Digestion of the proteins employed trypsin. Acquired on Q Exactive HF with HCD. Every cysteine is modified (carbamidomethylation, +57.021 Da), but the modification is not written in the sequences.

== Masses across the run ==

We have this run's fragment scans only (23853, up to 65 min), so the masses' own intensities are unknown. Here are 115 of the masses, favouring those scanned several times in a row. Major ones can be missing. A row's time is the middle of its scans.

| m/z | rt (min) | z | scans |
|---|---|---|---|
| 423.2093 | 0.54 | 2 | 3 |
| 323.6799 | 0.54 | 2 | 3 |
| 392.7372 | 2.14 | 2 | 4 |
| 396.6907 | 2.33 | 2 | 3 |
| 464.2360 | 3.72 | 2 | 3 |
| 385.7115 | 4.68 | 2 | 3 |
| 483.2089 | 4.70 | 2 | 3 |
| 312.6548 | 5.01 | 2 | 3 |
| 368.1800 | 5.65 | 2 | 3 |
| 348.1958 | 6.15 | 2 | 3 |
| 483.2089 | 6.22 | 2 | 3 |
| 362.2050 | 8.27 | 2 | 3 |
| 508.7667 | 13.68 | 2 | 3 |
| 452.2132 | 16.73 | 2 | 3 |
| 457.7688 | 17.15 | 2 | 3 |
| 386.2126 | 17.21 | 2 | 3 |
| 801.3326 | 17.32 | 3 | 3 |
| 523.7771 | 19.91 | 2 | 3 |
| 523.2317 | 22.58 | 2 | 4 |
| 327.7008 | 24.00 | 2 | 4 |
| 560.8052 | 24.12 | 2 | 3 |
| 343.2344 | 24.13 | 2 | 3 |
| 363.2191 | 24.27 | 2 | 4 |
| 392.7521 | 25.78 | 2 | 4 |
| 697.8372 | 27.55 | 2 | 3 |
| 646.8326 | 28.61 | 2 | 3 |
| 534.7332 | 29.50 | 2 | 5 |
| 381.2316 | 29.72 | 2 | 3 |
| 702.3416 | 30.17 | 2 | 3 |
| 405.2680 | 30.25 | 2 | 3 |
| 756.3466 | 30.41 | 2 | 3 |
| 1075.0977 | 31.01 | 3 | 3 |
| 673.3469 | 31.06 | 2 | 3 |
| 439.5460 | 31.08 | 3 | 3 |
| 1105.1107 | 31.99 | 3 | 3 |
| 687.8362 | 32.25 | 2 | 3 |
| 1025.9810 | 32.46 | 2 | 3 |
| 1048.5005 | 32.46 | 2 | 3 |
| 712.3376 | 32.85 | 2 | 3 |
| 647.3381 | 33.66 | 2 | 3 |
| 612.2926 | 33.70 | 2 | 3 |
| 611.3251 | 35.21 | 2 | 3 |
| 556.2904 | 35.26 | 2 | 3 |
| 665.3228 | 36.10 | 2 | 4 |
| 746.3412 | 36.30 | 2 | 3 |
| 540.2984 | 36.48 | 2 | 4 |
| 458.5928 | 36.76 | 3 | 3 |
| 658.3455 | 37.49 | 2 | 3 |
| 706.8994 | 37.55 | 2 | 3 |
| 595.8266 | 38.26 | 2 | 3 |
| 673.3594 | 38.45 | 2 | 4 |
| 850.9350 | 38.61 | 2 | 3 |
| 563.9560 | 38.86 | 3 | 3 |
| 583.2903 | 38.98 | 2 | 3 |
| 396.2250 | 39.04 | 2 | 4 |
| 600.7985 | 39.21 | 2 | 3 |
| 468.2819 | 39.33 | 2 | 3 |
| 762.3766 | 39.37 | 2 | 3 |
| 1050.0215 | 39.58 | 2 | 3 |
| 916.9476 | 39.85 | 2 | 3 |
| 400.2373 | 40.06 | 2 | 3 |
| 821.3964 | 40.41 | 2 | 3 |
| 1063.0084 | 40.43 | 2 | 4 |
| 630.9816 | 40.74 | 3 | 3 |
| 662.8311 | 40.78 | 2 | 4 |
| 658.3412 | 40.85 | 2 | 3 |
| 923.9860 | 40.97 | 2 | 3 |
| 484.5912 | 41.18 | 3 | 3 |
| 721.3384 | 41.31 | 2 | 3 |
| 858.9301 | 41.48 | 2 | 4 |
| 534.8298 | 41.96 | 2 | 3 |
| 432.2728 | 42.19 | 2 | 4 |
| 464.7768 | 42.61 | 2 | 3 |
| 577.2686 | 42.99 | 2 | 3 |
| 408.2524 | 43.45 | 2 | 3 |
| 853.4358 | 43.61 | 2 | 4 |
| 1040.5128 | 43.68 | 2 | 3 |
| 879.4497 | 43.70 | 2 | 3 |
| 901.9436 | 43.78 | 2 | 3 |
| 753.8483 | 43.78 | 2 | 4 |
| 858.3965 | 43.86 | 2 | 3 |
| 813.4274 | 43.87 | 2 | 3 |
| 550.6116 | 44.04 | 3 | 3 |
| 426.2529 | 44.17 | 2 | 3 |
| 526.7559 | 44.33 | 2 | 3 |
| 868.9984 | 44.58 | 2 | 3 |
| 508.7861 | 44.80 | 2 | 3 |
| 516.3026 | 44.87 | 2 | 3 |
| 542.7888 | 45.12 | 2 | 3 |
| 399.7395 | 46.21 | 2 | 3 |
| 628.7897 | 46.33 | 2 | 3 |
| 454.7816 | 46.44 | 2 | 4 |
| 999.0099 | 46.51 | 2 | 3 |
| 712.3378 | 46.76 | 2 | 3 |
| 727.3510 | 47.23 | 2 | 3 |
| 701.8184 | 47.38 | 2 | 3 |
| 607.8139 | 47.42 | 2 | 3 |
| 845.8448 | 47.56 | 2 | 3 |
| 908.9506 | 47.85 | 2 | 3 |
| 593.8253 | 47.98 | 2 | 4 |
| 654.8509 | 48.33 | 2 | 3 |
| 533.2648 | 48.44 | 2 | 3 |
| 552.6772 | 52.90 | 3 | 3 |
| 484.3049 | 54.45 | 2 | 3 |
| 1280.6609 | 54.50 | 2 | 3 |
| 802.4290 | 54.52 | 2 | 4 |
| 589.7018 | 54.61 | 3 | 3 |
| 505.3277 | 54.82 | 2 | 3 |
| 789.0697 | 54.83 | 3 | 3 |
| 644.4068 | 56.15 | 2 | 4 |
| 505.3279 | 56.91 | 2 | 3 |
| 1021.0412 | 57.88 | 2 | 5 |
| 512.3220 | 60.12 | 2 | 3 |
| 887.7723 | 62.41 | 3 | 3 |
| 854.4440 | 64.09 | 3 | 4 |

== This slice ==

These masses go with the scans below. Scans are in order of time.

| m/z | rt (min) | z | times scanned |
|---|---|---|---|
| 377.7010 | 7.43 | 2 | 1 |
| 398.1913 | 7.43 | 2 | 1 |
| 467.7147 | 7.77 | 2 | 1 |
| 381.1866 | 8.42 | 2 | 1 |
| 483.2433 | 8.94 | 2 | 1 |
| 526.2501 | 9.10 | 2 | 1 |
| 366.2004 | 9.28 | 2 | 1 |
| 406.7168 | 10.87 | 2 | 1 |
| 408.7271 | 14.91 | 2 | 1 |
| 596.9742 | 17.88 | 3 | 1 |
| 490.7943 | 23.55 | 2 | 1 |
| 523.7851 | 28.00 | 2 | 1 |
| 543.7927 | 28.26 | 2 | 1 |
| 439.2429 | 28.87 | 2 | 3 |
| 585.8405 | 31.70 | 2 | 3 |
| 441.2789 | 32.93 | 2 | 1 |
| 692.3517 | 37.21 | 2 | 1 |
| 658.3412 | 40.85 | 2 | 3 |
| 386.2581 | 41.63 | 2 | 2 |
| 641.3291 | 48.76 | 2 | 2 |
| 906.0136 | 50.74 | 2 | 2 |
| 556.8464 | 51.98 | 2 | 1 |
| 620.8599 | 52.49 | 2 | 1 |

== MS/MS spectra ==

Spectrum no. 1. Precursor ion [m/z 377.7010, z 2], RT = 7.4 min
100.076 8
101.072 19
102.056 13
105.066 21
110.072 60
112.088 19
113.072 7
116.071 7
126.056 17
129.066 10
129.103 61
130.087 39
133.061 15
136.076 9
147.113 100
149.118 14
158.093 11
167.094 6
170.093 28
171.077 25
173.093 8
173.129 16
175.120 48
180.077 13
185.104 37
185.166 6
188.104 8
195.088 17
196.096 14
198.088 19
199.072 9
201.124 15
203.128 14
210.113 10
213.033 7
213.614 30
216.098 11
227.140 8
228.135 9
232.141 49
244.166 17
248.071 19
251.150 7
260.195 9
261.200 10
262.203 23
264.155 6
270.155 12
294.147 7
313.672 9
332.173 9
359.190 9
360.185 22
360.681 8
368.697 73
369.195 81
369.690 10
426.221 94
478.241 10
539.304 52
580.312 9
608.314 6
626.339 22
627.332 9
Identified fragments:
- a1, 101.072
- Imm-H, 110.072
- Imm-R-NH3, 112.088
- y1-NH3, 158.093
- int(GH-CO), 167.094
- int(SL-CO), 173.129
- y1, 175.120
- a2, 188.104
- int(GH), 195.088
- b2-H2O, 198.088
- b2-NH3, 199.072
- int(SL), 201.124
- y4++, 213.614
- b2, 216.098
- y2, 232.141
- y5++, 270.155
- y6++, 313.672
- precursor-H2O++, 368.697
- y3, 369.195
- y4, 426.221
- y5, 539.304
- y6, 626.339
Proposed peptides:
1. QSLGHGR 99%

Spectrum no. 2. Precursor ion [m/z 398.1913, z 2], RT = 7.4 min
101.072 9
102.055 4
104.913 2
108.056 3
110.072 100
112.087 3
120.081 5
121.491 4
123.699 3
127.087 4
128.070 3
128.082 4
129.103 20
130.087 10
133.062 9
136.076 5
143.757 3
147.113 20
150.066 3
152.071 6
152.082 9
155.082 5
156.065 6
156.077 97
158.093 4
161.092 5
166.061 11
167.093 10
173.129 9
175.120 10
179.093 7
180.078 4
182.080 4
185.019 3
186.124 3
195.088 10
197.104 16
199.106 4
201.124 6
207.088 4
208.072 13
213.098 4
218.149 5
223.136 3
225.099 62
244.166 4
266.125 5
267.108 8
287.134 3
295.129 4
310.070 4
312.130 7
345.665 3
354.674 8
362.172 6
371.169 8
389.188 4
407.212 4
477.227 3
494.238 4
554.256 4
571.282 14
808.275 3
Identified fragments:
- Imm-Q, 101.072
- Imm-H, 110.072
- y1, 156.077
- int(SL-CO), 173.129
- a2, 197.104
- int(SL), 201.124
- b2-H2O, 207.088
- b2, 225.099
- y2-H2O, 266.125
- y2-NH3, 267.108
- b3, 312.130
- y6++, 354.674
- y3, 371.169
- precursor-H2O++, 389.188
- b5-H2O, 494.238
- y5-NH3, 554.256
- y5, 571.282
Proposed peptides:
1. SHSLSQH 95%

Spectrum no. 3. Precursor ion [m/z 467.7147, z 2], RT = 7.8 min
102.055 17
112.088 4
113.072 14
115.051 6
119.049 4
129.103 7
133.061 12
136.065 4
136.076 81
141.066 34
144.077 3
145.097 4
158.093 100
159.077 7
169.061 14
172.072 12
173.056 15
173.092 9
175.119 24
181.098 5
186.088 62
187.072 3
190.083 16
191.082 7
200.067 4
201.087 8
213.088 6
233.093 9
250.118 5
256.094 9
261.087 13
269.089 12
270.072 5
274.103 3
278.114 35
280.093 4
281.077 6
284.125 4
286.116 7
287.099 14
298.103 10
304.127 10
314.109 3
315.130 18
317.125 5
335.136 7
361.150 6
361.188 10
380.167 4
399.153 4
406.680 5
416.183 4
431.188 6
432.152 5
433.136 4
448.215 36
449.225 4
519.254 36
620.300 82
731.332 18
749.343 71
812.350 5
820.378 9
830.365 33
Identified fragments:
- Imm-E, 102.055
- Imm-R-NH3, 112.088
- int(AS-H2O), 141.066
- int(TA-CO), 145.097
- a2, 158.093
- int(AS), 159.077
- b2-NH3, 169.061
- int(TA), 173.092
- y1, 175.119
- b2, 186.088
- int(GE), 187.072
- int(AE), 201.087
- int(SGE-H2O), 256.094
- int(SGE), 274.103
- b3-NH3, 298.103
- b3, 315.130
- b4-NH3, 399.153
- y4-NH3, 431.188
- y4, 448.215
- y5, 519.254
- y6, 620.300
- y7-H2O, 731.332
- y7, 749.343
- y8, 820.378
Proposed peptides:
1. NAETASGER 99%

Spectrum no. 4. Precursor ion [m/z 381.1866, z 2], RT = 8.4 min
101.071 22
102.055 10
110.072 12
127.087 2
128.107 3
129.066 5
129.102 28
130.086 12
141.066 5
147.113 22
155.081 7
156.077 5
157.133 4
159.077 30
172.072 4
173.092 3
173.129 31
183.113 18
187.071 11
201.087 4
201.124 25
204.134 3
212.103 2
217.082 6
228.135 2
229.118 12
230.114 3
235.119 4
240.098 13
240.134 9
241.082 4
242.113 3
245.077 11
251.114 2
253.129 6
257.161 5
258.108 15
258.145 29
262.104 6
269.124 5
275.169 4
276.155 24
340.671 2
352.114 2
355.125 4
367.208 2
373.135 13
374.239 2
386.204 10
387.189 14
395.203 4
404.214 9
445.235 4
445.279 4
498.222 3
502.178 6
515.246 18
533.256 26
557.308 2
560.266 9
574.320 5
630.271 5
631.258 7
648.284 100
Identified fragments:
- int(AG-CO), 101.071
- Imm-E, 102.055
- int(AG), 129.066
- y1-H2O, 129.102
- y1-NH3, 130.086
- y1, 147.113
- int(EA-CO), 173.092
- int(EA), 201.087
- a2, 201.124
- y2, 204.134
- int(DE-CO), 217.082
- b2, 229.118
- int(EAG-H2O), 240.098
- int(DE), 245.077
- y3-H2O, 257.161
- int(EAG), 258.108
- y3-NH3, 258.145
- y3, 275.169
- y4-H2O, 386.204
- y4-NH3, 387.189
- y4, 404.214
- y5-H2O, 515.246
- y5, 533.256
- y6-H2O, 630.271
- y6-NH3, 631.258
- y6, 648.284
Proposed peptides:
1. LDEEAGK 99%

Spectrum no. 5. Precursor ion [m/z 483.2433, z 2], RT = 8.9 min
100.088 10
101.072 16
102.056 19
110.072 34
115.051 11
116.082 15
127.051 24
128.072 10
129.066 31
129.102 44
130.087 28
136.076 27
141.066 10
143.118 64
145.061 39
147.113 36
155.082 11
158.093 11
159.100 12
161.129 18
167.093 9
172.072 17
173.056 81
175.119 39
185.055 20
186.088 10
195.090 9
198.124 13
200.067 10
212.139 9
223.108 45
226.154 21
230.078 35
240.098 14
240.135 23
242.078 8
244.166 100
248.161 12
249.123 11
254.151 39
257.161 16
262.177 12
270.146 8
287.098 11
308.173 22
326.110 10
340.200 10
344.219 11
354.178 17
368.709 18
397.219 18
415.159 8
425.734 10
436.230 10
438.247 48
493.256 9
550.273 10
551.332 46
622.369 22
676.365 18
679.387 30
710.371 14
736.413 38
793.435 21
Identified fragments:
- int(GA-CO), 101.072
- Imm-H, 110.072
- int(GG), 115.051
- int(GA), 129.066
- y1-H2O, 129.102
- y1-NH3, 130.087
- a2, 145.061
- y1, 147.113
- int(GH-CO), 167.093
- int(GGG), 172.072
- b2, 173.056
- int(GGA), 186.088
- int(GH), 195.090
- y2-H2O, 226.154
- b3, 230.078
- y2, 244.166
- b4, 287.098
- int(LGH), 308.173
- b5-H2O, 326.110
- y7++, 340.200
- y8++, 368.709
- y9++, 397.219
- b6, 415.159
- y10++, 425.734
- y4, 438.247
- y5, 551.332
- y6, 622.369
- y7, 679.387
- y8, 736.413
- y9, 793.435
Proposed peptides:
1. DGGGGALGHPK 99%

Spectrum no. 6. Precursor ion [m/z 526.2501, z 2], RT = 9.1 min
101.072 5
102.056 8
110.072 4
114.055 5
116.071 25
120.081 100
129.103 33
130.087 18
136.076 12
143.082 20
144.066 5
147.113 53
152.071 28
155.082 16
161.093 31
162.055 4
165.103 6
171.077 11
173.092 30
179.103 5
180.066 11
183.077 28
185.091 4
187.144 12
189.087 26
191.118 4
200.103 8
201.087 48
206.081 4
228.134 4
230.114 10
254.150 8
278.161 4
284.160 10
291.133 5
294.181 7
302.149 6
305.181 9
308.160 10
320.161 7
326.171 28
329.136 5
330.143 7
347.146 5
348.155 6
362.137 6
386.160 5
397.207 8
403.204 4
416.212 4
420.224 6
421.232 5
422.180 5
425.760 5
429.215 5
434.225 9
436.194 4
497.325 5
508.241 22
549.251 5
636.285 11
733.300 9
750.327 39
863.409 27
Identified fragments:
- Imm-E, 102.056
- y1-H2O, 129.103
- y1-NH3, 130.087
- y1, 147.113
- a2, 161.093
- b2-H2O, 171.077
- b2, 189.087
- b3-H2O, 284.160
- y3, 305.181
- b4, 416.212
- y4, 434.225
- y5, 549.251
- y6, 636.285
- y7-NH3, 733.300
- y7, 750.327
- y8, 863.409
Proposed peptides:
1. STLNSDEGTK 99%

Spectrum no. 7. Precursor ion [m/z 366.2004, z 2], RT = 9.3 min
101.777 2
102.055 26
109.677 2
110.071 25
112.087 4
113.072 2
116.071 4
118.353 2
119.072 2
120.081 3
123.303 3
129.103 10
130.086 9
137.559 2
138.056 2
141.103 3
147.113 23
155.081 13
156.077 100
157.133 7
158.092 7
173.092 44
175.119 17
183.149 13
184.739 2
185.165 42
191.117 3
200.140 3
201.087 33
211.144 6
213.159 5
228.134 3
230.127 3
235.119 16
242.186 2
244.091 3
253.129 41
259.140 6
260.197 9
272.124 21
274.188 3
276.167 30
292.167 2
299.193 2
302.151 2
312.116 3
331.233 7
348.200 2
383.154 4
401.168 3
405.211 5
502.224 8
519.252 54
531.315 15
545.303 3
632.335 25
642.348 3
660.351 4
Identified fragments:
- Imm-E, 102.055
- y1-H2O, 129.103
- y1-NH3, 130.086
- y1, 147.113
- a2, 173.092
- b2, 201.087
- y2-H2O, 242.186
- y2, 260.197
- b3, 272.124
- y3, 331.233
- b4-H2O, 383.154
- b4, 401.168
- y5, 531.315
- y6-H2O, 642.348
- y6, 660.351
Proposed peptides:
1. AEAEAIK 99%

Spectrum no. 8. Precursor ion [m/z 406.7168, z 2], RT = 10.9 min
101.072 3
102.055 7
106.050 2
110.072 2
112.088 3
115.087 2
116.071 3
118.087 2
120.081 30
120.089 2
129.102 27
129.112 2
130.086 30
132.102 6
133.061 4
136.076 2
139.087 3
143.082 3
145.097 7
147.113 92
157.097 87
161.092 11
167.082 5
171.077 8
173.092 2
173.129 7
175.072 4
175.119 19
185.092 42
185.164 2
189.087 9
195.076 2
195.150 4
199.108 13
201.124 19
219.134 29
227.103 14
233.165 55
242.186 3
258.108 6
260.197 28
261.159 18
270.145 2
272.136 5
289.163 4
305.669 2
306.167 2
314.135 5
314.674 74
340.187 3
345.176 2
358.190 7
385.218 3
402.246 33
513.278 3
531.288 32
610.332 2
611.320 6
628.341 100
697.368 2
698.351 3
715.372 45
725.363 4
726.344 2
Identified fragments:
- Imm-E, 102.055
- Imm-R-NH3, 112.088
- Imm-R, 129.112
- a2, 157.097
- b2-H2O, 167.082
- y1, 175.119
- b2, 185.092
- int(PE-CO), 199.108
- int(PE), 227.103
- y2-NH3, 272.136
- y2, 289.163
- y5-H2O++, 305.669
- int(SPE), 314.135
- y5++, 314.674
- int(PEI), 340.187
- y6++, 358.190
- y3-NH3, 385.218
- y3, 402.246
- y4-H2O, 513.278
- y4, 531.288
- y5-H2O, 610.332
- y5-NH3, 611.320
- y5, 628.341
- y6-H2O, 697.368
- y6-NH3, 698.351
- y6, 715.372
Proposed peptides:
1. PSPEINR 99%

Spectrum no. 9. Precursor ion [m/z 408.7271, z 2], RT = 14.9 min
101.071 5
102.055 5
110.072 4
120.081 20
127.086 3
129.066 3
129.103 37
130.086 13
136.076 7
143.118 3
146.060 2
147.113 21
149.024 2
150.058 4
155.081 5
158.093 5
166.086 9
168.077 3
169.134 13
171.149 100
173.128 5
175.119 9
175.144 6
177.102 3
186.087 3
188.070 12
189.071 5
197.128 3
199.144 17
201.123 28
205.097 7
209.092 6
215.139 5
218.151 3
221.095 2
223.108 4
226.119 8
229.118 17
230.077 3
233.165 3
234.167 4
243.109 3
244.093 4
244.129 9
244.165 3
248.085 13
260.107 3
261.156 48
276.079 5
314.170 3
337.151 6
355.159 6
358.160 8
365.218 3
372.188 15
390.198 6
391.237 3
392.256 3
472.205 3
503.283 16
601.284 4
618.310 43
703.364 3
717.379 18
Identified fragments:
- Imm-E, 102.055
- y1-H2O, 129.103
- y1-NH3, 130.086
- y1, 147.113
- a2, 171.149
- b2, 199.144
- int(DL-CO), 201.123
- int(DL), 229.118
- int(EN), 244.093
- y2-NH3, 244.129
- y2, 261.156
- b3, 314.170
- int(DLE), 358.160
- y3-H2O, 372.188
- y3, 390.198
- int(DLEN), 472.205
- y4, 503.283
- y5-NH3, 601.284
- y5, 618.310
- y6, 717.379
Proposed peptides:
1. VVDLENK 99%

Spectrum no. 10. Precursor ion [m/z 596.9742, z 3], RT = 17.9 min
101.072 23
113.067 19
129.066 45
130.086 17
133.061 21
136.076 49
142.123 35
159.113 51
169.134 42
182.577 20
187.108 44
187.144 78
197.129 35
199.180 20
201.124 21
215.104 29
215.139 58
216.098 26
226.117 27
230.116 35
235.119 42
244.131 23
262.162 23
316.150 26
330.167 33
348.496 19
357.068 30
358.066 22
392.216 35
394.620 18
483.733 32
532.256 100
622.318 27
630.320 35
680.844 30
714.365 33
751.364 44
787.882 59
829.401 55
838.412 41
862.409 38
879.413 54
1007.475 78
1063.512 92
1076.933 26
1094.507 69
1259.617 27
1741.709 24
Identified fragments:
- y1-NH3, 130.086
- a2, 187.144
- b2-H2O, 197.129
- b2, 215.139
- int(TDV), 316.150
- b3, 330.167
- y8++, 483.733
- y9++, 532.256
- y11++, 630.320
- y12++, 680.844
- y6, 714.365
- y14++, 787.882
- y7, 829.401
- y15++, 838.412
- y9, 1063.512
- y11, 1259.617
Proposed peptides:
1. ITDVTPVPHN(deam)GCRPPK 98%

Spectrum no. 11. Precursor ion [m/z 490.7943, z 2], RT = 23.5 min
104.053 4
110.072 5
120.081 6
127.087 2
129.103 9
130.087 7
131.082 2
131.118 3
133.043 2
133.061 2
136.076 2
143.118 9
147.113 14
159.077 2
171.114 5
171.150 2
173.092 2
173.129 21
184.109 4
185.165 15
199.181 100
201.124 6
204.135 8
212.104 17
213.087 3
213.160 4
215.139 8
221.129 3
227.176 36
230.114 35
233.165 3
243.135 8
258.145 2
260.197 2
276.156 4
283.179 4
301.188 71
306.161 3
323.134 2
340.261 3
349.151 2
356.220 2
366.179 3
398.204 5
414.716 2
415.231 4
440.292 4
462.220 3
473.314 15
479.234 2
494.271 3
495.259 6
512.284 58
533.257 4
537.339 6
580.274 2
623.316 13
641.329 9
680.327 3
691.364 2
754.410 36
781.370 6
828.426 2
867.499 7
Identified fragments:
- y1-H2O, 129.103
- y1-NH3, 130.087
- y1, 147.113
- int(PN-CO), 184.109
- a2, 199.181
- y2, 204.135
- int(PN), 212.104
- int(LE-CO), 215.139
- b2, 227.176
- int(LE), 243.135
- y3-H2O, 283.179
- y3, 301.188
- b3, 340.261
- int(ILE), 356.220
- int(PNPG), 366.179
- y4-NH3, 398.204
- y4, 415.231
- y5-NH3, 495.259
- y5, 512.284
- y6-H2O, 623.316
- y6, 641.329
- y7, 754.410
- y8, 867.499
Proposed peptides:
1. IILEPNPGK 99%

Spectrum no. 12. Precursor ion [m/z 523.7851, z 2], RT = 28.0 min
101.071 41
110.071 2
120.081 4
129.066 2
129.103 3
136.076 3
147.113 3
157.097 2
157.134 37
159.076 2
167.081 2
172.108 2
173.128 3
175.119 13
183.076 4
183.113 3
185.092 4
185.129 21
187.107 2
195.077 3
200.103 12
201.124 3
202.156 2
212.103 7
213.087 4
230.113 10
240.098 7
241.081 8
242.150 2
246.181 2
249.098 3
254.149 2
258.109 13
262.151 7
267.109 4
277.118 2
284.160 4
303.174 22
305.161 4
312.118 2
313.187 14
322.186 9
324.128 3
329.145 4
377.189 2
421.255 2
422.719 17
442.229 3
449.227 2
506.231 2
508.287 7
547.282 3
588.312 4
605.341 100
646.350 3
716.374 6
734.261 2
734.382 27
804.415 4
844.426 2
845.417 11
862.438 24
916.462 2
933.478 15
Identified fragments:
- Imm-Q, 101.071
- Imm-F, 120.081
- int(PS-CO), 157.097
- a2, 157.134
- int(PS-H2O), 167.081
- int(AQ-CO), 172.108
- y1, 175.119
- int(PS), 185.092
- b2, 185.129
- int(SV), 187.107
- int(AQ), 200.103
- int(QE-CO), 230.113
- int(QE-H2O), 240.098
- int(QE), 258.109
- int(PSV), 284.160
- y5++, 303.174
- y2-NH3, 305.161
- b3, 313.187
- y2, 322.186
- int(AQE), 329.145
- y3, 421.255
- y7-H2O++, 422.719
- b4, 442.229
- y4, 508.287
- y5-NH3, 588.312
- y5, 605.341
- y6-H2O, 716.374
- y6, 734.382
- y7-H2O, 844.426
- y7-NH3, 845.417
- y7, 862.438
- y8, 933.478
Proposed peptides:
1. LAQEPSVFR 99%

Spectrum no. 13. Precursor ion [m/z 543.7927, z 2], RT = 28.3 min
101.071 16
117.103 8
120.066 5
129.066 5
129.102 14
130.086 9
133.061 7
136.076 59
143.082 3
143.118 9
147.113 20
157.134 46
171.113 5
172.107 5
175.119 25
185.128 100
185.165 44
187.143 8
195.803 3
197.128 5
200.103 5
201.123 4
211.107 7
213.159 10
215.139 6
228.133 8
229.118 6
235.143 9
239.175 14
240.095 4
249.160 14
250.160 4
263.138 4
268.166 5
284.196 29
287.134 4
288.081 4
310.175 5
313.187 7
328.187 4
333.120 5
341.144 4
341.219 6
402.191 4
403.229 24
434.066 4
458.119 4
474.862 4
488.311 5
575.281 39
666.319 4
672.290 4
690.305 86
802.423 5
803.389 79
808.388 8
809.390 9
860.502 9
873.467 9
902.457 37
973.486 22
Identified fragments:
- int(AV-CO), 143.118
- a2, 157.134
- int(AV), 171.113
- y1, 175.119
- b2, 185.128
- int(VI-CO), 185.165
- int(ID-CO), 201.123
- int(VI), 213.159
- int(ID), 229.118
- b3, 284.196
- y2-NH3, 287.134
- int(DGD), 288.081
- int(VID), 328.187
- y3, 403.229
- y5, 575.281
- y6-H2O, 672.290
- y6, 690.305
- y7, 803.389
- y8, 902.457
- y9, 973.486
Proposed peptides:
1. LAVIDGDVER 99%

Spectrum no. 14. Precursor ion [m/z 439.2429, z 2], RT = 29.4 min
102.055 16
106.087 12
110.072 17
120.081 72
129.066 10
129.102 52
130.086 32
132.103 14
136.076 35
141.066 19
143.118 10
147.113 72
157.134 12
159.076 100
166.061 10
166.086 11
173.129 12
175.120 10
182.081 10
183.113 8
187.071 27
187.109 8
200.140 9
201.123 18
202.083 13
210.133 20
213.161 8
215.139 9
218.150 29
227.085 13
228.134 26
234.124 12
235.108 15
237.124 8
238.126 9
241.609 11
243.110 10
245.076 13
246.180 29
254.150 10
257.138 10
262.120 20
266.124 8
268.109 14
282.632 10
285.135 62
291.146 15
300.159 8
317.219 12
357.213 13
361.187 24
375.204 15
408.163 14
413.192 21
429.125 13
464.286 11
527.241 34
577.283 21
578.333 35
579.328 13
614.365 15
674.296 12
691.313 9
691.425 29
Identified fragments:
- Imm-F, 120.081
- y1-H2O, 129.102
- y1-NH3, 130.086
- y1, 147.113
- a2, 159.076
- b2, 187.071
- y2-H2O, 200.140
- y2-NH3, 201.123
- y2, 218.150
- b3, 300.159
- y3, 317.219
- int(NFV), 361.187
- int(INF), 375.204
- y4, 464.286
- y5, 578.333
Proposed peptides:
1. DAINFVAK 99%

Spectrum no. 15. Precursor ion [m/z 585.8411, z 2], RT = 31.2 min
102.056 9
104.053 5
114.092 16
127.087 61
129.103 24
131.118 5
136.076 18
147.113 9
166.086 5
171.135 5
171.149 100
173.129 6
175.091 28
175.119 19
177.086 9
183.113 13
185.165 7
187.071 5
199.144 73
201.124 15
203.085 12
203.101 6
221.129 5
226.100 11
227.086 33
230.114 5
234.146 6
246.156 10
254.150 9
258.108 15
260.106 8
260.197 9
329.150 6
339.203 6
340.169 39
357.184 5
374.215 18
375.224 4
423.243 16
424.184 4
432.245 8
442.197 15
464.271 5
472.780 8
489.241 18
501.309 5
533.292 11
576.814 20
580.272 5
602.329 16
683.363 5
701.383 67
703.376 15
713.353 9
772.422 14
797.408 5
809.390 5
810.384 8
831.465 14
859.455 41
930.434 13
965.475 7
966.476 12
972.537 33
Identified fragments:
- y1-H2O, 129.103
- y1, 147.113
- a2, 171.149
- b2, 199.144
- int(ATG), 230.114
- y2, 260.197
- y3, 375.224
- y4, 432.245
- int(PATGD), 442.197
- y5, 533.292
- y7, 701.383
- y8, 772.422
- y9, 859.455
- y10, 972.537
Proposed peptides:
1. VVISAPATGDLK 99%

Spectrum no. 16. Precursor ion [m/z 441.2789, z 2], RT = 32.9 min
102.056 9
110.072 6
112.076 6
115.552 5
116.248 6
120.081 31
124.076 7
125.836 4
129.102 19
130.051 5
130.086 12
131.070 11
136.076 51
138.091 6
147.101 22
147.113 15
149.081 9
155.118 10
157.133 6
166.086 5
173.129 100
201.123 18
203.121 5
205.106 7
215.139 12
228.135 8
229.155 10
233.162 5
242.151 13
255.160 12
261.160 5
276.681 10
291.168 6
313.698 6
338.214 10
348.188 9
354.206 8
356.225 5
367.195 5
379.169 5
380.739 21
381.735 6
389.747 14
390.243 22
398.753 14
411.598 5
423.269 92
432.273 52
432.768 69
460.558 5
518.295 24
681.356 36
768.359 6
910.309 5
Identified fragments: none
Proposed peptides: unidentified

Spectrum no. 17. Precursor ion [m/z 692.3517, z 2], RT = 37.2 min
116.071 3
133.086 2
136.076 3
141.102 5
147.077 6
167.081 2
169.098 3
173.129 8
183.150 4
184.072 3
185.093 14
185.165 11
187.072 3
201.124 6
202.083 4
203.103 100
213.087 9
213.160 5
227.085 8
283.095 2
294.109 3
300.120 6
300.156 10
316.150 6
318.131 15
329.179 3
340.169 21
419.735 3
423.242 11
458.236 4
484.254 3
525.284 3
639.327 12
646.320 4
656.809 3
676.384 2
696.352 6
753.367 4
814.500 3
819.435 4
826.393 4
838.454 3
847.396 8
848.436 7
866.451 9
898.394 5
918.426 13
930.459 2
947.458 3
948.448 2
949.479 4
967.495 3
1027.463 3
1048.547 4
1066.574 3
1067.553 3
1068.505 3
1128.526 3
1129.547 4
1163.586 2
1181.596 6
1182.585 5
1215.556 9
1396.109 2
Identified fragments: none
Proposed peptides: unidentified

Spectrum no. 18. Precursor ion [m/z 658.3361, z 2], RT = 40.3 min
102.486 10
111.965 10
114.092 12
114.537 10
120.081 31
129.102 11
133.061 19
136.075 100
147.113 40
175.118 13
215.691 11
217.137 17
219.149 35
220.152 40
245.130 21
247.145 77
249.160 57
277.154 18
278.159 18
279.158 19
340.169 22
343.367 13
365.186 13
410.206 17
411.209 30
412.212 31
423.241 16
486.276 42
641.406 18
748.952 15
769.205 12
Identified fragments: none
Proposed peptides: unknown

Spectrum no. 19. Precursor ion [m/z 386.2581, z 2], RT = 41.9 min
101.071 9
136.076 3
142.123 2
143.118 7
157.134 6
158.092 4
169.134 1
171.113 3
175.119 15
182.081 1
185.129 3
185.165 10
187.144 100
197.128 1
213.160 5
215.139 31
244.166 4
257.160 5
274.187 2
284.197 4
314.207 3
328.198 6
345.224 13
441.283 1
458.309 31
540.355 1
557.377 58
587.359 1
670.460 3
Identified fragments:
- int(AV-CO), 143.118
- int(IA-CO), 157.134
- y1-NH3, 158.092
- int(AV), 171.113
- y1, 175.119
- int(IA), 185.129
- int(LV-CO), 185.165
- a2, 187.144
- b2-H2O, 197.128
- int(LV), 213.160
- b2, 215.139
- y2-NH3, 257.160
- y2, 274.187
- int(VIA), 284.197
- b3, 314.207
- y3-NH3, 328.198
- y3, 345.224
- y4-NH3, 441.283
- y4, 458.309
- y5-NH3, 540.355
- y5, 557.377
- y6, 670.460
Proposed peptides:
1. TLVIAVR 99%

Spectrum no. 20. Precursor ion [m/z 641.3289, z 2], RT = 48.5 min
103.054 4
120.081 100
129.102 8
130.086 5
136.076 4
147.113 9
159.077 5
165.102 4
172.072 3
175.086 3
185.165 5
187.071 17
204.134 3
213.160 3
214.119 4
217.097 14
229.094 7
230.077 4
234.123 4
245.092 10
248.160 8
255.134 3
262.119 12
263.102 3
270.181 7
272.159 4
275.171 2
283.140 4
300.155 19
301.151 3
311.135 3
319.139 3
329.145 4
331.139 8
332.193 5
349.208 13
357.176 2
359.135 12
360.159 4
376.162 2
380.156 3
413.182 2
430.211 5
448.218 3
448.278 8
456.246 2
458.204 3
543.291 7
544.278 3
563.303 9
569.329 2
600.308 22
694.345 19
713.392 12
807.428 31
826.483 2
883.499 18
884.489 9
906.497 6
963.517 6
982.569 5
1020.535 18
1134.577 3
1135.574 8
Identified fragments:
- Imm-F, 120.081
- y1-H2O, 129.102
- y1-NH3, 130.086
- y1, 147.113
- int(NG), 172.072
- int(VI-CO), 185.165
- int(VI), 213.160
- int(GGV), 214.119
- int(NGG), 229.094
- a2, 234.123
- b2-NH3, 245.092
- y2, 248.160
- b2, 262.119
- int(GVI), 270.181
- b3, 319.139
- y3, 349.208
- b4-NH3, 359.135
- int(IMD), 360.159
- b4, 376.162
- y4, 448.278
- b5-NH3, 458.204
- y5, 563.303
- y6, 694.345
- y7, 807.428
- y8, 906.497
- y9, 963.517
- y10, 1020.535
- y11, 1134.577
Proposed peptides:
1. FNGGVIMDVTTK 99%

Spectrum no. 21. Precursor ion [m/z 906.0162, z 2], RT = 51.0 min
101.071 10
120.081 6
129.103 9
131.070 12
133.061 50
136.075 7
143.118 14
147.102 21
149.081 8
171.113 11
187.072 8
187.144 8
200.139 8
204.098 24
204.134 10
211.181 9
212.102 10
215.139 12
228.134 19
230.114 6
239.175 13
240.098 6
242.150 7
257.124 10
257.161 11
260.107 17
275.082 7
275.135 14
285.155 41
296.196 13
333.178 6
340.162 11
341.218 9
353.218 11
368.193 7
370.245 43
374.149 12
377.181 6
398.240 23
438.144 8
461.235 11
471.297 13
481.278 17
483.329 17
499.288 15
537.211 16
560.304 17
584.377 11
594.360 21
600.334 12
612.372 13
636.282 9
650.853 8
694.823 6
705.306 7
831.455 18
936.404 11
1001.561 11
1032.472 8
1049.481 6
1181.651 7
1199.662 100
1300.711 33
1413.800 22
Identified fragments:
- Imm-Q, 101.071
- y1-H2O, 129.103
- a2, 143.118
- b2, 171.113
- int(EG), 187.072
- int(LT-CO), 187.144
- a3, 200.139
- y2, 204.134
- int(LT), 215.139
- b3, 228.134
- a4, 257.161
- b4, 285.155
- y3, 333.178
- int(IVQ), 341.218
- a5, 370.245
- b5, 398.240
- y4, 461.235
- y5, 560.304
- a7, 584.377
- b7-H2O, 594.360
- y12++, 600.334
- b7, 612.372
- y13++, 650.853
- y8, 831.455
- y10, 1001.561
- y12-H2O, 1181.651
- y12, 1199.662
- y13, 1300.711
- y14, 1413.800
Proposed peptides:
1. GLGGILTPTGLGTIVQEGK 99%

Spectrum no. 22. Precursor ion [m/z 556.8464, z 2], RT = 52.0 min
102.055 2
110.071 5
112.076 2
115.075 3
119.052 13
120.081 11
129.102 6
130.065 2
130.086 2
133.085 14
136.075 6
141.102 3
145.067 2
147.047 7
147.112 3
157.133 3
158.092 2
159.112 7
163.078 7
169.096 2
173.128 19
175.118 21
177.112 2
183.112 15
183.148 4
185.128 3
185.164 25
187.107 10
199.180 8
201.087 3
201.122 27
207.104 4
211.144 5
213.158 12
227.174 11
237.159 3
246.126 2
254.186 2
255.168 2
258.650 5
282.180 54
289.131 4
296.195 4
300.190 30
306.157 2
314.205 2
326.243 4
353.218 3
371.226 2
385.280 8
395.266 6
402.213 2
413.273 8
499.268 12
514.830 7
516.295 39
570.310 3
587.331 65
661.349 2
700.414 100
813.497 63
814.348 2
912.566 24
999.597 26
Identified fragments:
- int(AP-CO), 141.102
- int(LA-CO), 157.133
- y1-NH3, 158.092
- int(SV-CO), 159.112
- int(AP), 169.096
- a2, 173.128
- y1, 175.118
- b2-H2O, 183.112
- int(PL-CO), 183.148
- int(LA), 185.128
- int(VI-CO), 185.164
- int(SV), 187.107
- int(IL-CO), 199.180
- b2, 201.122
- int(PL), 211.144
- int(VI), 213.158
- int(IL), 227.174
- b3-H2O, 282.180
- y2-NH3, 289.131
- b3, 300.190
- y2, 306.157
- int(VIL), 326.243
- a4, 385.280
- b4-H2O, 395.266
- y3-NH3, 402.213
- b4, 413.273
- y4-NH3, 499.268
- y4, 516.295
- y5-NH3, 570.310
- y5, 587.331
- y6, 700.414
- y7, 813.497
- y8, 912.566
- y9, 999.597
Proposed peptides:
1. ISVILAPLMR 99%

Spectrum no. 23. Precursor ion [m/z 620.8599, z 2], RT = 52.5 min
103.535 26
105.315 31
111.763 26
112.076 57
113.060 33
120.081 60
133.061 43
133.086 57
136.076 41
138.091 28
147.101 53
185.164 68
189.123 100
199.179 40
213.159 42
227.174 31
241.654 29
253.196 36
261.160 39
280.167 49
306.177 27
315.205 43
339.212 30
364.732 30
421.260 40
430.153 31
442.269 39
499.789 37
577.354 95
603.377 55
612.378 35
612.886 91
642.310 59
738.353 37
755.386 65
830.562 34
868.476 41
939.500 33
Identified fragments:
- a2, 185.164
- y2, 189.123
- b2, 213.159
- int(NAED), 430.153
- b6, 642.310
- b7-NH3, 738.353
- b7, 755.386
- b8, 868.476
- b9, 939.500
Proposed peptides:
1. IVNAEDILAIIG 99%

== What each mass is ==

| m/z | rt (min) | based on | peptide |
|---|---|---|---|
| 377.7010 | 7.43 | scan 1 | QSLGHGR |
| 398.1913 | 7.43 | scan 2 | SHSLSQH |
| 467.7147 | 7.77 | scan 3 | NAETASGER |
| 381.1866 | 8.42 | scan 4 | LDEEAGK |
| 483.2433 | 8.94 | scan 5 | DGGGGALGHPK |
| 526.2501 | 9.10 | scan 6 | STLNSDEGTK |
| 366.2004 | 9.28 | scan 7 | AEAEAIK |
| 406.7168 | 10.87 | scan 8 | PSPEINR |
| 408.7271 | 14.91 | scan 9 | VVDLENK |
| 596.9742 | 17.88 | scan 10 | ITDVTPVPHN(deam)GCRPPK |
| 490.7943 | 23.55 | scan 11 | IILEPNPGK |
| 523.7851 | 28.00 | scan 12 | LAQEPSVFR |
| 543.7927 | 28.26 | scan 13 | LAVIDGDVER |
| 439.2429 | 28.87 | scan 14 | DAINFVAK |
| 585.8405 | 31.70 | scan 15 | VVISAPATGDLK |
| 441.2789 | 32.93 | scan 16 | unknown |
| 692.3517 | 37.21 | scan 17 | unknown |
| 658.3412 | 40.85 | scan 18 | unknown |
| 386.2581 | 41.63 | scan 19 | TLVIAVR |
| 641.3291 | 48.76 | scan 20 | FNGGVIMDVTTK |
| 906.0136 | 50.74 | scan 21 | GLGGILTPTGLGTIVQEGK |
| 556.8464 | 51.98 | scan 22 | ISVILAPLMR |
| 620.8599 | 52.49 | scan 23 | IVNAEDILAIIG |